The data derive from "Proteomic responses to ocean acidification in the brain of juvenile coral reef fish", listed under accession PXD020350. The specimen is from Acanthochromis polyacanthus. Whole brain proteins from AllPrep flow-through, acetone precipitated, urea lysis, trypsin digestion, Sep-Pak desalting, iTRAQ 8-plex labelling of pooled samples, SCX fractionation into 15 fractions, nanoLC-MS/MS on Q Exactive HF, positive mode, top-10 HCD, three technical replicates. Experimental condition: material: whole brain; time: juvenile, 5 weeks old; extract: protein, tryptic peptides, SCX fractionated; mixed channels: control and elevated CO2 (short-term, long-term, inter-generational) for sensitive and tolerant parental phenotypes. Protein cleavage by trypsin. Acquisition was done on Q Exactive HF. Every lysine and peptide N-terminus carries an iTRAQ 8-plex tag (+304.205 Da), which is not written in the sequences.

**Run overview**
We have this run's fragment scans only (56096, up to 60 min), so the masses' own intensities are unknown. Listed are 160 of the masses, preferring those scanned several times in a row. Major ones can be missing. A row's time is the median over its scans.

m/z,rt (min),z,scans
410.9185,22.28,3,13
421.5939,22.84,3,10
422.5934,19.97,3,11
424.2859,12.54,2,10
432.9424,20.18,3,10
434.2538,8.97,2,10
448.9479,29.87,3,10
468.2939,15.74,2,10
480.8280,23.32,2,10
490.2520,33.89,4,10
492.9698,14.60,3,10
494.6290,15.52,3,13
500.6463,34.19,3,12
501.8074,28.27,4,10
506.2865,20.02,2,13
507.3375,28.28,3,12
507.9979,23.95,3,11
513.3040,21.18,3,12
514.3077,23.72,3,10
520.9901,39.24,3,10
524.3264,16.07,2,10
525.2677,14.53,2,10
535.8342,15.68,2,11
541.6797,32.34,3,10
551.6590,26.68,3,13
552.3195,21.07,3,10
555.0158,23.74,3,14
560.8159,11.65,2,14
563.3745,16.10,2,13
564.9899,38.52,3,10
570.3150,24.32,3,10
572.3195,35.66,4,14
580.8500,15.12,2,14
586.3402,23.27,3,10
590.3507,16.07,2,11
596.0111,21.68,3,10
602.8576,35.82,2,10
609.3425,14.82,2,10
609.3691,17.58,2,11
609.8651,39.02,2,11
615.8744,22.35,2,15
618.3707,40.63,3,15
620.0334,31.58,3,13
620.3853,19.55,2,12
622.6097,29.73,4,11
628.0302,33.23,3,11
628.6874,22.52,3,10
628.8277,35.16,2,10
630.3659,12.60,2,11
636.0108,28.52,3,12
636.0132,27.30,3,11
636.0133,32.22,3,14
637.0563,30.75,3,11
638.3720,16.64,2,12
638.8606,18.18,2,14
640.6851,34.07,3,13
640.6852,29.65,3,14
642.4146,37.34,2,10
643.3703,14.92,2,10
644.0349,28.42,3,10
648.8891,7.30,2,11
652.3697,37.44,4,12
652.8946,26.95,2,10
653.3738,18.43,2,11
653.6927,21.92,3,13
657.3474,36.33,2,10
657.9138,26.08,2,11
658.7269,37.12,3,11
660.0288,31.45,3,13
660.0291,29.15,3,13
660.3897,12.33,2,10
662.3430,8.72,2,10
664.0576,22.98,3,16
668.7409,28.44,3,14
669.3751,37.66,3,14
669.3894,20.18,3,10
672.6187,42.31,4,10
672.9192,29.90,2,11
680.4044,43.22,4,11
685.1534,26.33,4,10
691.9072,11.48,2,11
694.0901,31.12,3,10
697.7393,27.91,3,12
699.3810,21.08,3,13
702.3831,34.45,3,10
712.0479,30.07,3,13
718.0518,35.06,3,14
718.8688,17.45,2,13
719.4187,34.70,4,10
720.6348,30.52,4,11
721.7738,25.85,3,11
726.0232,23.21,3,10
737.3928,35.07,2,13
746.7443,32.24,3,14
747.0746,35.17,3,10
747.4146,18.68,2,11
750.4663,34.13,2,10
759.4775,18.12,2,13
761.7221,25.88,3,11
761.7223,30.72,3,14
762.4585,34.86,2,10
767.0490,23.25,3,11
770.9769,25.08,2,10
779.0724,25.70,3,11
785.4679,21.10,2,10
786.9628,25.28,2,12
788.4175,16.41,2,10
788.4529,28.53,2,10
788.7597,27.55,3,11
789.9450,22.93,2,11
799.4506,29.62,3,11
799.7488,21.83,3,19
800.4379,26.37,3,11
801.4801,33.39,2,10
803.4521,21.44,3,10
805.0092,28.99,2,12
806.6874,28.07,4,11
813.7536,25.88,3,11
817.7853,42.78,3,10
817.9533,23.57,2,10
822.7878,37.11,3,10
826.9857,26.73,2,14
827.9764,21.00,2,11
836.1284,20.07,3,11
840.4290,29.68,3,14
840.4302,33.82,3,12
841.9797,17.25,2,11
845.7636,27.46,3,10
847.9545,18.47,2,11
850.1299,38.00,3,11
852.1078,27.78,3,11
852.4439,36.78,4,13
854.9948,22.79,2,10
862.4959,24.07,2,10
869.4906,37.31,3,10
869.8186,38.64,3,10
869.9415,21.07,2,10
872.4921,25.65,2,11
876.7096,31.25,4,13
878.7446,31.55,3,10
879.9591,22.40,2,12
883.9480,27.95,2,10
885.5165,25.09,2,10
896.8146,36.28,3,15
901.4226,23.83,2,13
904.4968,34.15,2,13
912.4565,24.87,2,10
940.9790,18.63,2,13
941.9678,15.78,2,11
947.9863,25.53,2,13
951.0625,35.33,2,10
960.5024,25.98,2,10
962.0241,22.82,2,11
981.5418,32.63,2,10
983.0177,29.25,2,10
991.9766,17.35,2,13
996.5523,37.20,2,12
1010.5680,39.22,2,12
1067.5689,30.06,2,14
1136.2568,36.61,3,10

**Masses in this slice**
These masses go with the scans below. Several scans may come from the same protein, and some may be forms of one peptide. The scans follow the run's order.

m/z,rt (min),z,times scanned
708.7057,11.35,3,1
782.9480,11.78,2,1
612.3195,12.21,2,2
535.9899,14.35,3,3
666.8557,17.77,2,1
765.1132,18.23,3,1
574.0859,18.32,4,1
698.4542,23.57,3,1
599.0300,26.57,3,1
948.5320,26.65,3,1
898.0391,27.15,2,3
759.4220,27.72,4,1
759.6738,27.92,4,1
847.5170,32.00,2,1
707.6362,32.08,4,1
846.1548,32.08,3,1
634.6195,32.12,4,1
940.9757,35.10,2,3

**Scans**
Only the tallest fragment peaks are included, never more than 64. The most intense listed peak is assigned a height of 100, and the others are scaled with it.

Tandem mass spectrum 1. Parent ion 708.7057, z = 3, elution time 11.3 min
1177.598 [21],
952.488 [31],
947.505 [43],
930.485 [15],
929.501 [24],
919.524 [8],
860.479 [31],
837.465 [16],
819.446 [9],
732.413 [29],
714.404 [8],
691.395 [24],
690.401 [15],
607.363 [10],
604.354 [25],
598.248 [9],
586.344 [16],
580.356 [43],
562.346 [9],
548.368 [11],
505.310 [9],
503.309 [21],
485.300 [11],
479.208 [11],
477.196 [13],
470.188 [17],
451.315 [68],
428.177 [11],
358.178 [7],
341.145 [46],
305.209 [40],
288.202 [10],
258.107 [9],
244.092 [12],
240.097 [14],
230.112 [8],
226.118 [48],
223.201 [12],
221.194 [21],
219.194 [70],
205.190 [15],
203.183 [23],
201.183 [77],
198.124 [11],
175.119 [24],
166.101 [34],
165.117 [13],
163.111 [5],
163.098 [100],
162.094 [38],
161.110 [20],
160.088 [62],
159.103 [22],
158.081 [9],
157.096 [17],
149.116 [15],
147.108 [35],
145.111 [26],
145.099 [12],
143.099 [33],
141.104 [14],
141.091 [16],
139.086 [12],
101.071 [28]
Fragment ions: y1 451.32, y2 580.36, y4 837.47, y5 952.49, y7 1177.60, b2 503.31, b3 604.35, b4 732.41, b5 860.48, b6 947.51, y2-H2O 562.35, y3-H2O 690.40, y3-NH3 691.40, y4-H2O 819.45, b2-H2O 485.30, b3-H2O 586.34, b4-H2O 714.40, b6-H2O 929.50, b6-NH3 930.49, int PQD 341.15, int SPQD 428.18, int PQDE 470.19, Imm-Q 101.07, intact tag 305.21
Proposed peptides:
1) PTTQQSPQDEQEK | near certain

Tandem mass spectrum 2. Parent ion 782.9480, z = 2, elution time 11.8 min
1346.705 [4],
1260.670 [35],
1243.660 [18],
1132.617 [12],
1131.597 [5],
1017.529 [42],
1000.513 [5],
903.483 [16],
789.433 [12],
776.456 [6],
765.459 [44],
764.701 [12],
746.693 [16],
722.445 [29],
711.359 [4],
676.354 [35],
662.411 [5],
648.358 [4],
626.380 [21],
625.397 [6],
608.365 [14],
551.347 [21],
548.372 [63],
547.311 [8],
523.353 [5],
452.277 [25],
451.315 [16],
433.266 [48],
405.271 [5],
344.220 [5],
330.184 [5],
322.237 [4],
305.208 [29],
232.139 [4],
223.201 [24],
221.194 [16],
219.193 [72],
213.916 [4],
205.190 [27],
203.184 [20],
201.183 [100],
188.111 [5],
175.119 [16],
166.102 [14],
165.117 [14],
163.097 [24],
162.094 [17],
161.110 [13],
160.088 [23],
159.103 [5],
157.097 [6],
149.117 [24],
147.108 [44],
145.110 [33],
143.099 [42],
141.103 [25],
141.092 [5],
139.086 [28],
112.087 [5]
Fragment ions: y1 451.32, y2 548.37, y3 662.41, y4 776.46, y7 1132.62, b1 433.27, b2 547.31, b3 676.35, b4 789.43, b5 903.48, b6 1017.53, b6-NH3 1000.51, a1 405.27, a3 648.36
Proposed peptides:
1) QNEINNPK | near certain

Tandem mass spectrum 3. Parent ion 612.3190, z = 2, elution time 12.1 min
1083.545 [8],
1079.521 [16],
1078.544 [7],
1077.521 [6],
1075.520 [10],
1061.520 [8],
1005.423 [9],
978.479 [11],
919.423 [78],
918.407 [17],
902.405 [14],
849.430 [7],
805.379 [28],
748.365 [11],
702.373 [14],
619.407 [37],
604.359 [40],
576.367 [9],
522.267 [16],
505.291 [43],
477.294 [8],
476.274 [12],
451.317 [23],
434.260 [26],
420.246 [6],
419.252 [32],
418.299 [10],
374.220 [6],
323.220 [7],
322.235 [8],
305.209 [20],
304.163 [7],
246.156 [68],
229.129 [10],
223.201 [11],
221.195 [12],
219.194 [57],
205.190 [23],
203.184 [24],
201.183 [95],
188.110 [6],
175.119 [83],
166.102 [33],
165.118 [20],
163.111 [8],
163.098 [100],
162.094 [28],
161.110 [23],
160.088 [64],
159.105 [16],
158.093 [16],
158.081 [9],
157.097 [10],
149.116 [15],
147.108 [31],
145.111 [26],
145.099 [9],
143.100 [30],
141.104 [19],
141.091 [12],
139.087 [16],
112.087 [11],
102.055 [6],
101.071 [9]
Fragment ions: y1 175.12, y2 246.16, y4 522.27, y6 748.37, y7 805.38, b1 419.25, b2 476.27, b4 702.37, b5 849.43, b6 978.48, y1-NH3 158.09, y2-NH3 229.13, Imm-E 102.06, Imm-R-NH3 112.09, intact tag 305.21
Proposed peptides:
1) NGPEFEAR | near certain

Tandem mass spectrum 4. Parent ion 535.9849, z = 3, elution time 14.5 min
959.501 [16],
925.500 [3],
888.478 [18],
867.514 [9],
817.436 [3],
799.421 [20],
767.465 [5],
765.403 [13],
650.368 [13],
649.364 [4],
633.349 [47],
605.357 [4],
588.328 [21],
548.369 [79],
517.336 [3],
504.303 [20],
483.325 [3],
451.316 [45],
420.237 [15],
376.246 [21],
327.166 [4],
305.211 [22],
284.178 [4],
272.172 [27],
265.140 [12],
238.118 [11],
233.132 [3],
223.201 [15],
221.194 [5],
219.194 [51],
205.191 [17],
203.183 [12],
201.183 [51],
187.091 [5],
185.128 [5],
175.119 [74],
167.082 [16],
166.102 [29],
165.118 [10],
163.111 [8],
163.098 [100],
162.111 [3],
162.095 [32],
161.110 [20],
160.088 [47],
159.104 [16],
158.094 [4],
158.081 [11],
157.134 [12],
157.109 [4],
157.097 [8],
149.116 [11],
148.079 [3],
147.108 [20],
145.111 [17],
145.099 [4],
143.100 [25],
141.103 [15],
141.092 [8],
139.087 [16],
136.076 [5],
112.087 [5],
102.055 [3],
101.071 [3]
Fragment ions: y1 451.32, y2 548.37, b1 376.25, b2 504.30, b3 633.35, b5 817.44, b6 888.48, b7 959.50, b5-H2O 799.42, a3 605.36, int PSAA 327.17, Imm-Q 101.07, Imm-E 102.06, intact tag 305.21
Proposed peptides:
1) AQEPSAAVPK | near certain

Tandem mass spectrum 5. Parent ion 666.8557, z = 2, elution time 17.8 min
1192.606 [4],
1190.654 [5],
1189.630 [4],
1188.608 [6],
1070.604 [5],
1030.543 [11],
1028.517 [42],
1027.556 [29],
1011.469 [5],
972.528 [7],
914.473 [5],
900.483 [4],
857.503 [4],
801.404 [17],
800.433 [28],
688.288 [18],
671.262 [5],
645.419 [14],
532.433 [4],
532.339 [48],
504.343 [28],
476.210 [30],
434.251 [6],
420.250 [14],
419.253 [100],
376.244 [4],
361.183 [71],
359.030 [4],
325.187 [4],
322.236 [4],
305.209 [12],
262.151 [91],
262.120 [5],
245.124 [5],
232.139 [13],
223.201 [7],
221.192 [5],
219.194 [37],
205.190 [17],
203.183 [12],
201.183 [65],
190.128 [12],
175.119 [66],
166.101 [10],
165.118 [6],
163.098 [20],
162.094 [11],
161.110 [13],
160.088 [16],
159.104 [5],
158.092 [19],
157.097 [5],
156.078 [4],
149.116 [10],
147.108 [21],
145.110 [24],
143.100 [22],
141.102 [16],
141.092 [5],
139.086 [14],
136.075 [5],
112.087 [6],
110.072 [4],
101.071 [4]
Fragment ions: y1 175.12, y3 361.18, y4 476.21, y6 688.29, b1 419.25, b2 532.34, b3 645.42, b5 857.50, b6 972.53, y1-NH3 158.09, y6-NH3 671.26, a2 504.34, Imm-R-NH3 112.09
Proposed peptides:
1) NILPDDGER | near certain

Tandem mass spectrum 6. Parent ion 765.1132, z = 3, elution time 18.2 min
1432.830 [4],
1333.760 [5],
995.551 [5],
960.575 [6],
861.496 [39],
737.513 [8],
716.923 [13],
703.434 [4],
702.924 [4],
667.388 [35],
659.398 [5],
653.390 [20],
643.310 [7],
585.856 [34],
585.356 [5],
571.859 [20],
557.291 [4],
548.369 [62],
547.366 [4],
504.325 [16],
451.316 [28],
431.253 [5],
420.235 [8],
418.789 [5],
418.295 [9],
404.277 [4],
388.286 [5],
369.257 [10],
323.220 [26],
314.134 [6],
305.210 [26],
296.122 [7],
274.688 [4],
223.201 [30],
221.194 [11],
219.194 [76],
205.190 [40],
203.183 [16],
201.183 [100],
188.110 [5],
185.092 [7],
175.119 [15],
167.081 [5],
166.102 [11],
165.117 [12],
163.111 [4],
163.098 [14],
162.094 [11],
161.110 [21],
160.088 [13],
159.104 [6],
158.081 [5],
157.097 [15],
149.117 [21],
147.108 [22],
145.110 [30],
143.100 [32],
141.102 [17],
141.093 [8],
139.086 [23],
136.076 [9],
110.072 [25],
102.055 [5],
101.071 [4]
Fragment ions: y1 451.32, y2 548.37, y2 2+ 274.69, y5 861.50, y5 2+ 431.25, y6 960.58, b1 737.51, b1 2+ 369.26, b2 2+ 418.79, b4 2+ 504.33, b5 2+ 585.86, b6 1333.76, b6 2+ 667.39, b7 1432.83, b7 2+ 716.92, y3-H2O 659.40, int PSE-H2O 296.12, int PSE 314.13, Imm-E 102.06, Imm-Y 136.08, intact tag 305.21
Proposed peptides:
1) KVGNYYVPSEPK | near certain

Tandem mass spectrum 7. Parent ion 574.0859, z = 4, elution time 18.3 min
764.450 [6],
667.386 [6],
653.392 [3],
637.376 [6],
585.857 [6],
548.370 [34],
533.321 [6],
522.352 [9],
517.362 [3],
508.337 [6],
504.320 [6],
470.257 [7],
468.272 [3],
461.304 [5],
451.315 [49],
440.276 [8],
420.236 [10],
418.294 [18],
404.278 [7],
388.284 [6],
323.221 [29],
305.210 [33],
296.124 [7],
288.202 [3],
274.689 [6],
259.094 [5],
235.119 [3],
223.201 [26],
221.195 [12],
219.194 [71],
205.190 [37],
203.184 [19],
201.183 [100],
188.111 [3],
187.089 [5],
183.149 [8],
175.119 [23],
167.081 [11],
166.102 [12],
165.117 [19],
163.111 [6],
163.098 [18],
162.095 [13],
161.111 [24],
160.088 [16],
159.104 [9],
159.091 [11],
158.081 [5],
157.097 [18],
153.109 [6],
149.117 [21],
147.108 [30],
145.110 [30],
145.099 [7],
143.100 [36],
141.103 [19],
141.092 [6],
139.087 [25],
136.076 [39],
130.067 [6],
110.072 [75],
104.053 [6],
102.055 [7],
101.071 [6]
Same neutral mass as scan 6, at another charge and at about the same time. Recurring here: scan 6's b4 2+, b5 2+, b6 2+, y1, y2 and y2 2+.
Fragment ions: y1 451.32, y2 548.37, y2 2+ 274.69, y4 764.45, b4 2+ 504.32, b5 2+ 585.86, b6 2+ 667.39, Imm-E 102.06, Imm-Y 136.08, intact tag 305.21
Proposed peptides:
1) KVGNYYVPSEPK | very likely

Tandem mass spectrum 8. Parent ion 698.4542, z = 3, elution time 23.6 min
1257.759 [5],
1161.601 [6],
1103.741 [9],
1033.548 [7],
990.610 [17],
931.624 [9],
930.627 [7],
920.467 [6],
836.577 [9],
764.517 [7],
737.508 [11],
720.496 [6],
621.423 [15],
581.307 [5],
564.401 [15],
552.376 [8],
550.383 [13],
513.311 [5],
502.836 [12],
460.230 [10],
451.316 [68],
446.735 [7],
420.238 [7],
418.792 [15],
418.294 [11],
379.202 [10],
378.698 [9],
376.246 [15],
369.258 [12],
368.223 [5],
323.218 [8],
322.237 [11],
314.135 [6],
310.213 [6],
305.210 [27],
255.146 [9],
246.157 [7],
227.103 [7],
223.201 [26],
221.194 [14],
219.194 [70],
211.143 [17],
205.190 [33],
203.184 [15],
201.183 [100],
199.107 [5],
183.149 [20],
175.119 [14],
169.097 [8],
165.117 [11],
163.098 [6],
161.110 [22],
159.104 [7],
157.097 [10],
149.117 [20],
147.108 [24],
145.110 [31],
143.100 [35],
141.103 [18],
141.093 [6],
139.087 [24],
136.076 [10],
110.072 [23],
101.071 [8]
Fragment ions: y1 451.32, y2 564.40, y4 764.52, y6 990.61, y9 1257.76, b1 737.51, b1 2+ 369.26, b2 836.58, b2 2+ 418.79, b4 2+ 502.84, b5 1103.74, b5 2+ 552.38, intact tag 305.21
Proposed peptides:
1) KVPAVPESLLK | near certain

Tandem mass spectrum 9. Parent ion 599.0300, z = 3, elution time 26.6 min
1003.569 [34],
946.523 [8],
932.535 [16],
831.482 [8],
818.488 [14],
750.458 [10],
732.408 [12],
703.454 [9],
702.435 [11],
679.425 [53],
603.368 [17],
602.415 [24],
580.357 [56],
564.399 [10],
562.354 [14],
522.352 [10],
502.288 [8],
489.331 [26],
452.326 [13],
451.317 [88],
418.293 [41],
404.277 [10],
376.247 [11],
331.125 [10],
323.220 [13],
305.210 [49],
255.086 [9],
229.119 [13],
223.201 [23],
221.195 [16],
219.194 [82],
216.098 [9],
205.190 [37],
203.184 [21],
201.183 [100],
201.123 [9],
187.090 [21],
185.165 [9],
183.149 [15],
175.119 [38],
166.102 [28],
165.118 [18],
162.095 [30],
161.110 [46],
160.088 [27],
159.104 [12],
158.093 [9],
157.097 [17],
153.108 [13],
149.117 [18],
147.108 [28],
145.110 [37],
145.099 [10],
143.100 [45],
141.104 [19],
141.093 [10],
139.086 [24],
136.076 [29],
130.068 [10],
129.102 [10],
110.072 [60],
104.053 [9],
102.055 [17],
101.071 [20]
Fragment ions: y1 451.32, y2 580.36, y3 679.43, b1 418.29, b2 489.33, b3 602.42, b4 703.45, b5 818.49, b6 932.54, b7 1003.57, y2-H2O 562.35, int TDN 331.13, Imm-E 102.06, intact tag 305.21
Proposed peptides:
1) IALTDNALVEK | near certain

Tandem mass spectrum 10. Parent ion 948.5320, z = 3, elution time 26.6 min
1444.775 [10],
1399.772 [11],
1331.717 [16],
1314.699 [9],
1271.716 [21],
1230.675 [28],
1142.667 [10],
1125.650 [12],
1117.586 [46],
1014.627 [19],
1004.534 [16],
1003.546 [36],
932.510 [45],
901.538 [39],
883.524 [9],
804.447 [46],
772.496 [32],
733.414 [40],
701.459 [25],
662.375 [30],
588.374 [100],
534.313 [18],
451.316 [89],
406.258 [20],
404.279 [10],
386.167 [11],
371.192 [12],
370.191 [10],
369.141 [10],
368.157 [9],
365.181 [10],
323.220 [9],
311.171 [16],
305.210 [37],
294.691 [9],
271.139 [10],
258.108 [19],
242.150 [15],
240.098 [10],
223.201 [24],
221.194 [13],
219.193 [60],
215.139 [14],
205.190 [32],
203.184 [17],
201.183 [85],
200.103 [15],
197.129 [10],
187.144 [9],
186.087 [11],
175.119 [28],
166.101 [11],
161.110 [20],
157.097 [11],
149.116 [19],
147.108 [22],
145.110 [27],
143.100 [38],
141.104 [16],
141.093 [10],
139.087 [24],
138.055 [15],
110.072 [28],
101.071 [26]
Fragment ions: y1 451.32, y2 588.37, y2 2+ 294.69, y3 701.46, y4 772.50, y5 901.54, y6 1014.63, y7 1142.67, y8 1271.72, y9 1399.77, b1 406.26, b2 534.31, b3 662.38, b4 733.41, b5 804.45, b6 932.51, b7 1003.55, b8 1117.59, b9 1230.68, b10 1331.72, y5-H2O 883.52, y7-NH3 1125.65, b10-NH3 1314.70, int AN 186.09, int IT-CO 187.14, int IT-H2O 197.13, int QA 200.10, int IT 215.14, int QE-H2O 240.10, int LQ 242.15, int QE 258.11, int QAA 271.14, int QEQ-H2O 368.16, int LQE 371.19, int QEQ 386.17, Imm-Q 101.07, Imm-H 110.07, intact tag 305.21
Proposed peptides:
1) TQQAAQANITLQEQIEAIHK | near certain

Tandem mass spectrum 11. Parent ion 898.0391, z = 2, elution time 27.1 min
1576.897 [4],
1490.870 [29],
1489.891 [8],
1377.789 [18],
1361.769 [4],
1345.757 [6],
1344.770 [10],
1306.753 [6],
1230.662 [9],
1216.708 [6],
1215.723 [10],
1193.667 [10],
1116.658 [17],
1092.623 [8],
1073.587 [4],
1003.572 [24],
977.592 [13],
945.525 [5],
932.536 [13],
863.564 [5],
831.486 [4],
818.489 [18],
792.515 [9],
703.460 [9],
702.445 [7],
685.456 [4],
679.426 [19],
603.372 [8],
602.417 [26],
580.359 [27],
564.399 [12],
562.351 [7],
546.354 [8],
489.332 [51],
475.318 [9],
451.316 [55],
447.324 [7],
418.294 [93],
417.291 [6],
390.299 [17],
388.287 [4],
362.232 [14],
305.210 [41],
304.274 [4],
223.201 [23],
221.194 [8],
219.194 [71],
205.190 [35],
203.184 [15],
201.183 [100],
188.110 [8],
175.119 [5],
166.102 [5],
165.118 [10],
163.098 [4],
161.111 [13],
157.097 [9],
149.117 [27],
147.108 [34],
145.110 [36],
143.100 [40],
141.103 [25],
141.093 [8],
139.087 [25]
Same neutral mass as scan 9, at another charge. Recurring here: that scan's b3, b4, b5, b6, b7, y1, y2 and y3.
Fragment ions: y1 451.32, y2 580.36, y3 679.43, y4 792.52, y5 863.56, y6 977.59, y7 1092.62, y8 1193.67, y9 1306.75, y10 1377.79, b1 418.29, b2 489.33, b3 602.42, b4 703.46, b5 818.49, b6 932.54, b7 1003.57, b8 1116.66, b9 1215.72, b10 1344.77, y2-H2O 562.35, b4-H2O 685.46, a1 390.30, intact tag 305.21
Proposed peptides:
1) IALTDNALVEK | near certain
Another precursor seems to contribute: GLAGVENVADLK [z=2] - b2 475.32, b3 546.35, y2 564.40, b4 603.37, b5 702.45, b6 831.49, b7 945.53, b10 1230.66

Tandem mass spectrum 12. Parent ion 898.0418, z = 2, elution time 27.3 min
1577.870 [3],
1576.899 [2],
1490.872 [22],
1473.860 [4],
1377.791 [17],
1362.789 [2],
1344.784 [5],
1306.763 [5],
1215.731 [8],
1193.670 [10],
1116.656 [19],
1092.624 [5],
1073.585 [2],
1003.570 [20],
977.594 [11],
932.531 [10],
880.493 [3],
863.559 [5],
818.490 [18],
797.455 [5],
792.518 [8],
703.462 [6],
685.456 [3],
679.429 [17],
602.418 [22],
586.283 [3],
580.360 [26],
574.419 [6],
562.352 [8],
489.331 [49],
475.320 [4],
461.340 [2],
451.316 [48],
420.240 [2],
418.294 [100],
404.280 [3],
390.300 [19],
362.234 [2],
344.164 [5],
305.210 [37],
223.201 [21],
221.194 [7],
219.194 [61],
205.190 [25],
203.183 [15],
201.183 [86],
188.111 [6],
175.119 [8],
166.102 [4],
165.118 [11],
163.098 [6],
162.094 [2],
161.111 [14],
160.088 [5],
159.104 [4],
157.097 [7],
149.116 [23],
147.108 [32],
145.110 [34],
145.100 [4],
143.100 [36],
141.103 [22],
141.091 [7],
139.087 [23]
Same neutral mass as scan 9, at another charge. Recurring here: that scan's b3, b4, b5, b6, b7, y1, y2 and y3.
Fragment ions: y1 451.32, y2 580.36, y3 679.43, y4 792.52, y5 863.56, y6 977.59, y7 1092.62, y8 1193.67, y9 1306.76, y10 1377.79, b1 418.29, b2 489.33, b3 602.42, b4 703.46, b5 818.49, b6 932.53, b7 1003.57, b8 1116.66, b9 1215.73, b10 1344.78, y2-H2O 562.35, b4-H2O 685.46, a1 390.30, a2 461.34, a3 574.42, intact tag 305.21
Proposed peptides:
1) IALTDNALVEK | near certain

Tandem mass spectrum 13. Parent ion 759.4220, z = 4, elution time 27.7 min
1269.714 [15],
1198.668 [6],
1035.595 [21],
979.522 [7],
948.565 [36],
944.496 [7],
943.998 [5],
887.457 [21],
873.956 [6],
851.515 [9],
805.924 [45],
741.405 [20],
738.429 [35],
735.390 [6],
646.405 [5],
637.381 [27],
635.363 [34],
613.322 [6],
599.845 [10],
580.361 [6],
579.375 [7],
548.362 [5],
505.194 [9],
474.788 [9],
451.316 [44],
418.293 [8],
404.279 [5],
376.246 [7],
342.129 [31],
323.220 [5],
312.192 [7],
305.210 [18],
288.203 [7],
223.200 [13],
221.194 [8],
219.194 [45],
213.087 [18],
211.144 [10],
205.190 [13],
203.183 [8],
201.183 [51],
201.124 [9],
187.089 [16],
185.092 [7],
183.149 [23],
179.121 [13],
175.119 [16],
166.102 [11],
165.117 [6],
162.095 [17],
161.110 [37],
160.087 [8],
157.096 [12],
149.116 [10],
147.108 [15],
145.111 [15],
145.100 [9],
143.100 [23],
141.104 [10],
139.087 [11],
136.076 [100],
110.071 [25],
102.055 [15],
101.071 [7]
Fragment ions: y1 451.32, y2 580.36, y3 637.38, y4 738.43, y5 851.52, y6 948.57, y6 2+ 474.79, y7 1035.60, b1 376.25, b9 2+ 599.85, b10 1269.71, b10 2+ 635.36, b12 2+ 741.41, b13 2+ 805.92, b14 2+ 887.46, b15 2+ 944.00, int PS-CO 157.10, int PI-CO 183.15, int PS 185.09, int IS 201.12, int PI 211.14, int PD 213.09, int PIT 312.19, int PDE 342.13, int PDEY 505.19, Imm-Q 101.07, Imm-E 102.06, Imm-Y 136.08, intact tag 305.21, b15 2+ isotope 944.50
Proposed peptides:
1) ASRPQPSVAAPDEYLISPITGEK | near certain

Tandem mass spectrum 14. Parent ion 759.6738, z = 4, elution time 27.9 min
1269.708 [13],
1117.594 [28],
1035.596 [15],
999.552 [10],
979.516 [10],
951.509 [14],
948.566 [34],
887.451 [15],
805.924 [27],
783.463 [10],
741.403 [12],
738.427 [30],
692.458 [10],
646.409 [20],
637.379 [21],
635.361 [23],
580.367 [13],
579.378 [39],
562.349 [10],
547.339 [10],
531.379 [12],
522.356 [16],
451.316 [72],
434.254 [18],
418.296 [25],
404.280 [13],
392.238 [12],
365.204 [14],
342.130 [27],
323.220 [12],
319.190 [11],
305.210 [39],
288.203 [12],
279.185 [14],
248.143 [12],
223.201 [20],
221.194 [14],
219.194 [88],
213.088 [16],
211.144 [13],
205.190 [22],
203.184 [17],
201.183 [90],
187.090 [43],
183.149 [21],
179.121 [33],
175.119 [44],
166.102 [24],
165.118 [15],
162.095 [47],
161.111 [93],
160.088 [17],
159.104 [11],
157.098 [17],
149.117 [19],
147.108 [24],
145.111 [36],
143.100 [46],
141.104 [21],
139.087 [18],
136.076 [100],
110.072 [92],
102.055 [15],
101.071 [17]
Fragment ions: y1 451.32, y2 580.37, y3 637.38, y3 2+ 319.19, y4 738.43, y6 948.57, y7 1035.60, b10 1269.71, b10 2+ 635.36, b12 2+ 741.40, b13 2+ 805.92, b14 2+ 887.45, y2-H2O 562.35, int PDE 342.13, Imm-Q 101.07, Imm-E 102.06, Imm-Y 136.08, intact tag 305.21
Proposed peptides:
1) ASRPQPSVAAPDEYLISPITGEK with an M+1 precursor | very likely

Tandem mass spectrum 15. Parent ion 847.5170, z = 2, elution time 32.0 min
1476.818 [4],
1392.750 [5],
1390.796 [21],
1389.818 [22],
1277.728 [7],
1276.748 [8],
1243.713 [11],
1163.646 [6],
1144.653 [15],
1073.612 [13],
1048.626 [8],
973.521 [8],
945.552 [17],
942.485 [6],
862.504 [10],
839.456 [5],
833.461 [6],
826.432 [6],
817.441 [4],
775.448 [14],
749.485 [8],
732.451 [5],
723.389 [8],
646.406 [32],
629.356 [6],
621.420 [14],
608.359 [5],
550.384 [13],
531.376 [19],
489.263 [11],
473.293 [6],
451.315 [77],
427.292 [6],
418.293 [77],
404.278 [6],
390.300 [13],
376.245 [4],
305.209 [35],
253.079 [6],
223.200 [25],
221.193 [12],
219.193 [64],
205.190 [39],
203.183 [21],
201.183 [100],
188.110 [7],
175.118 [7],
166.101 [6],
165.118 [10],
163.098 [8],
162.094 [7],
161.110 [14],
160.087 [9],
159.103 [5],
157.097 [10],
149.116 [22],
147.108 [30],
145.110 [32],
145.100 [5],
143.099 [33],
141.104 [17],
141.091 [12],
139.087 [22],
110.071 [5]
Fragment ions: y1 451.32, y2 550.38, y3 621.42, y4 749.49, y7 1048.63, y8 1163.65, y9 1276.75, b1 418.29, b2 531.38, b3 646.41, b4 775.45, b6 945.55, b7 1073.61, b8 1144.65, b9 1243.71, y4-NH3 732.45, a1 390.30, intact tag 305.21
Proposed peptides:
1) LLDEAVQAVK | near certain

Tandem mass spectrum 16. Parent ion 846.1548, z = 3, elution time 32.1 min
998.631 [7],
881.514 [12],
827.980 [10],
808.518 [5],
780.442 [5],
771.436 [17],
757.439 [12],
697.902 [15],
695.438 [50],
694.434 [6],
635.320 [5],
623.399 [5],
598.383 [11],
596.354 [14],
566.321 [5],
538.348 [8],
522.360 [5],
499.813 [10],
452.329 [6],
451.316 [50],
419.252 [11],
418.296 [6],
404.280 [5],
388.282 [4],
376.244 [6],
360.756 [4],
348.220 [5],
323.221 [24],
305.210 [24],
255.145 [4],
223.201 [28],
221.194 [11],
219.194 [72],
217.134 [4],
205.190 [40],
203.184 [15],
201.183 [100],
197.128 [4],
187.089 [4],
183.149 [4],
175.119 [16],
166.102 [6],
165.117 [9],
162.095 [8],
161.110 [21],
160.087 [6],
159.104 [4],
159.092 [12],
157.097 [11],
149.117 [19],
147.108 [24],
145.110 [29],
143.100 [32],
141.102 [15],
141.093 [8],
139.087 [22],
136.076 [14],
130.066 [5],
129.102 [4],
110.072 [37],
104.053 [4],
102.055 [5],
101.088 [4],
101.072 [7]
Fragment ions: y1 451.32, y2 598.38, y3 695.44, y3 2+ 348.22, y4 881.51, b1 419.25, b2 566.32, b3 998.63, b3 2+ 499.81, b7 2+ 697.90, b8 2+ 771.44, b9 2+ 827.98, Imm-W 159.09, intact tag 305.21
Proposed peptides:
1) NFKPANNFLWPFK with an M+1 precursor | near certain

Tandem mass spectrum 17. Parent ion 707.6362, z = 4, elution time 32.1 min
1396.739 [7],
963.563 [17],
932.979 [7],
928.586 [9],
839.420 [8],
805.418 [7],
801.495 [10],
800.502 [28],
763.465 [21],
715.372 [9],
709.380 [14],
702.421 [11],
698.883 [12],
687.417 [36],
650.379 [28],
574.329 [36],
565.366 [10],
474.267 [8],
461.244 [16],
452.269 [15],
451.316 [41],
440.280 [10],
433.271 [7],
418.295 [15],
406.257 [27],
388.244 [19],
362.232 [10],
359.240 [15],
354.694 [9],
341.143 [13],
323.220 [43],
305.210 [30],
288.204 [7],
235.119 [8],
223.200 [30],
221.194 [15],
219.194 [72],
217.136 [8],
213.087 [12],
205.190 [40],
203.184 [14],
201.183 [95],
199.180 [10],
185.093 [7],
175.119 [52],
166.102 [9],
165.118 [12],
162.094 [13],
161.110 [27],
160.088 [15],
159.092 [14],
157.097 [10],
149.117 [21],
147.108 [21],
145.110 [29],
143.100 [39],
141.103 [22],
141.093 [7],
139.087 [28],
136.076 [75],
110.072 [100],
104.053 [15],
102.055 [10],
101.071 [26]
Fragment ions: y1 175.12, y4 461.24, y5 574.33, y6 687.42, y7 800.50, y8 963.56, y18 3+ 709.38, b2 565.37, b3 702.42, b5 928.59, b9 1396.74, b9 2+ 698.88, b13 2+ 932.98, int PDQ 341.14, Imm-Q 101.07, Imm-E 102.06, Imm-H 110.07, Imm-Y 136.08, intact tag 305.21
Proposed peptides:
1) FIHLLHSEDPDQQYLILNTAR | very likely

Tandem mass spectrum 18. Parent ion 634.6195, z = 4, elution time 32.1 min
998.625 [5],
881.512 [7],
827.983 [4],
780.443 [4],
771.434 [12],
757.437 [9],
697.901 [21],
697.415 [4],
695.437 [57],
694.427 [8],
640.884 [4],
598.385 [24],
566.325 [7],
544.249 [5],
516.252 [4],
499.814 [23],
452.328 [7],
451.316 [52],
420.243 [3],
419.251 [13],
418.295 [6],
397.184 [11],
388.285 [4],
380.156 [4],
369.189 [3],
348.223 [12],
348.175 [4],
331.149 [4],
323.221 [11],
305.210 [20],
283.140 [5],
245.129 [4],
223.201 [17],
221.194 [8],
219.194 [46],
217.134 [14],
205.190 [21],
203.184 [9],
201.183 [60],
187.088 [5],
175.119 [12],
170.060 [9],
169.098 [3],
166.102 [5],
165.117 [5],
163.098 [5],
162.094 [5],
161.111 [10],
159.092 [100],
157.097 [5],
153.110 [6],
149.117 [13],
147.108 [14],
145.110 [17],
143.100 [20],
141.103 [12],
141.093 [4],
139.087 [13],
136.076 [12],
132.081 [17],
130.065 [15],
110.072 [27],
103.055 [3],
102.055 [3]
Fragment ions: y1 451.32, y2 598.39, y3 695.44, y3 2+ 348.22, y4 881.51, b1 419.25, b2 566.33, b3 998.63, b3 2+ 499.81, b6 2+ 640.88, b7 2+ 697.90, b8 2+ 771.43, b9 2+ 827.98, int PAN 283.14, int PANN 397.18, int PANNF 544.25, Imm-W 159.09, intact tag 305.21
Proposed peptides:
1) NFKPANNFLWPFK | near certain

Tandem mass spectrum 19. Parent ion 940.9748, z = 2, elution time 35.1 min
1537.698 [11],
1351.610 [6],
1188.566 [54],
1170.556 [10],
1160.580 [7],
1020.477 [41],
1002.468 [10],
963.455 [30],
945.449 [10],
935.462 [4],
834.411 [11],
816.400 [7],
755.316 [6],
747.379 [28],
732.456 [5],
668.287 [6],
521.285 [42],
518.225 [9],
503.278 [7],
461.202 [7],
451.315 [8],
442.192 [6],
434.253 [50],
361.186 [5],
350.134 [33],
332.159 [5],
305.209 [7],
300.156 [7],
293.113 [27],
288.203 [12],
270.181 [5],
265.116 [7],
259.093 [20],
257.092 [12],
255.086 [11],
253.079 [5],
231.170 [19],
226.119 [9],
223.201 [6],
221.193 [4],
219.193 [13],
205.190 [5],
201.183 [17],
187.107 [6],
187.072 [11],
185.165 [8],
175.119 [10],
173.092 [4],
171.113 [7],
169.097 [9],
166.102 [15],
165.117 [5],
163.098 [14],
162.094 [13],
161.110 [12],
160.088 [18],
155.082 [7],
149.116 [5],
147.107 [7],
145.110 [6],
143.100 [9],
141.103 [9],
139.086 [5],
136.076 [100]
Fragment ions: y2 231.17, b1 434.25, b2 521.29, b4 747.38, b5 834.41, b6 963.46, b7 1020.48, b9 1188.57, b12 1537.70, b2-H2O 503.28, b5-H2O 816.40, b6-H2O 945.45, b7-H2O 1002.47, b9-H2O 1170.56, a6 935.46, int PA-CO 141.10, int GP 155.08, int PA 169.10, int GL 171.11, int EG 187.07, int GPA 226.12, int YE-CO 265.12, int GLV 270.18, int YE 293.11, int EGL 300.16, int PAY 332.16, int YEG 350.13, int PAYE 461.20, int PAYEG 518.23, Imm-Y 136.08
Proposed peptides:
1) ESPESEGPAYEGLVL | near certain

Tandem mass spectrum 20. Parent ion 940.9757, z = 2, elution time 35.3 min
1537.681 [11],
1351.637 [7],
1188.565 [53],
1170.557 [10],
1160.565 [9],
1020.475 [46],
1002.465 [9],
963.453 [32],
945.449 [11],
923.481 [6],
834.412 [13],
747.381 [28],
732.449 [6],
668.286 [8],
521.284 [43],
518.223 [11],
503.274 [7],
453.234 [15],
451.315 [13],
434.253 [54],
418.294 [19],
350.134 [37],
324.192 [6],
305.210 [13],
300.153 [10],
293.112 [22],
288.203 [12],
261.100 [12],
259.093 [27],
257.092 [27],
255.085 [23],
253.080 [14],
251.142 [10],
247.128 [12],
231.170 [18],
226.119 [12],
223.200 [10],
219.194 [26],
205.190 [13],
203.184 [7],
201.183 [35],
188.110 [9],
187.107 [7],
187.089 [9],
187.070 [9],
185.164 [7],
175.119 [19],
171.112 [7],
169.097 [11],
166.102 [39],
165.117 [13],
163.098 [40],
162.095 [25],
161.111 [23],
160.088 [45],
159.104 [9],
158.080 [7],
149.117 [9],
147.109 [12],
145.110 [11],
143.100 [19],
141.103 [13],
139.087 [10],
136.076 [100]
The same precursor as scan 19 and at about the same time. The peaks in common include scan 19's b2, b4, b5, b6, b7, b9, b12 and y2.
Fragment ions: y2 231.17, b1 434.25, b2 521.28, b4 747.38, b5 834.41, b6 963.45, b7 1020.48, b9 1188.57, b10 1351.64, b12 1537.68, b2-H2O 503.27, b6-H2O 945.45, b7-H2O 1002.47, b9-H2O 1170.56, a9 1160.57, int GPA 226.12, int EGL 300.15, int YEG 350.13, int PAYEG 518.22, Imm-Y 136.08, intact tag 305.21
Proposed peptides:
1) ESPESEGPAYEGLVL | near certain

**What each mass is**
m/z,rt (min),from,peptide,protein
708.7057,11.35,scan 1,PTTQQSPQDEQEK,Vacuolar protein sorting-associated protein 35 (A0A3Q1H980)
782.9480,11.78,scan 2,QNEINNPK,Splicing factor 3A subunit 1 (A0A3Q1GSA3)
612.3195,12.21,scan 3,NGPEFEAR,Splicing factor 3A subunit 1 (A0A3Q1GSA3)
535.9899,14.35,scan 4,AQEPSAAVPK,Splicing factor 3A subunit 1 (A0A3Q1GSA3)
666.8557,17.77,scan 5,NILPDDGER,Vacuolar protein sorting-associated protein 35 (A0A3Q1H980)
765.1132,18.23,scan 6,KVGNYYVPSEPK,Large ribosomal subunit protein uL30 (A0A3Q1F2M4)
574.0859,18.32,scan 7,KVGNYYVPSEPK,Large ribosomal subunit protein uL30 (A0A3Q1F2M4)
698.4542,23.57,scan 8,KVPAVPESLLK,Large ribosomal subunit protein uL30 (A0A3Q1F2M4)
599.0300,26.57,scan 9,IALTDNALVEK,Large ribosomal subunit protein uL30 (A0A3Q1F2M4)
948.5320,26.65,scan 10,TQQAAQANITLQEQIEAIHK,Splicing factor 3A subunit 1 (A0A3Q1GSA3)
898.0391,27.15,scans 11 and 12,IALTDNALVEK,Large ribosomal subunit protein uL30 (A0A3Q1F2M4)
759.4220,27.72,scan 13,ASRPQPSVAAPDEYLISPITGEK,Splicing factor 3A subunit 1 (A0A3Q1GSA3)
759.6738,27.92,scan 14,ASRPQPSVAAPDEYLISPITGEK with an M+1 precursor,Splicing factor 3A subunit 1 (A0A3Q1GSA3)
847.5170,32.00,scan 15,LLDEAVQAVK,Vacuolar protein sorting-associated protein 35 (A0A3Q1H980)
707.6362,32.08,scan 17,FIHLLHSEDPDQQYLILNTAR,Vacuolar protein sorting-associated protein 35 (A0A3Q1H980)
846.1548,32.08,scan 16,NFKPANNFLWPFK with an M+1 precursor,Large ribosomal subunit protein uL30 (A0A3Q1F2M4)
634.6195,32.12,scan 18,NFKPANNFLWPFK,Large ribosomal subunit protein uL30 (A0A3Q1F2M4)
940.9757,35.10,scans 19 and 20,ESPESEGPAYEGLVL,Vacuolar protein sorting-associated protein 35 (A0A3Q1H980)

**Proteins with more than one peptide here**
- Scans 1, 5, 15, 17, 19 and 20: 5 peptides of Vacuolar protein sorting-associated protein 35 (A0A3Q1H980). These scans cover residues 15-37, 172-180, 507-527 and 795-809 of its 809 residues.
- Scans 2, 3, 4, 10, 13 and 14: 5 peptides of Splicing factor 3A subunit 1 (A0A3Q1GSA3). These scans cover residues 54-61, 64-71, 97-106, 389-411 and 504-523 of its 786 residues.
- Scans 6, 7, 8, 9, 11, 12, 16 and 18: 4 peptides of Large ribosomal subunit protein uL30 (A0A3Q1F2M4). These scans cover residues 7-17, 74-85, 164-174 and 197-209 of its 245 residues.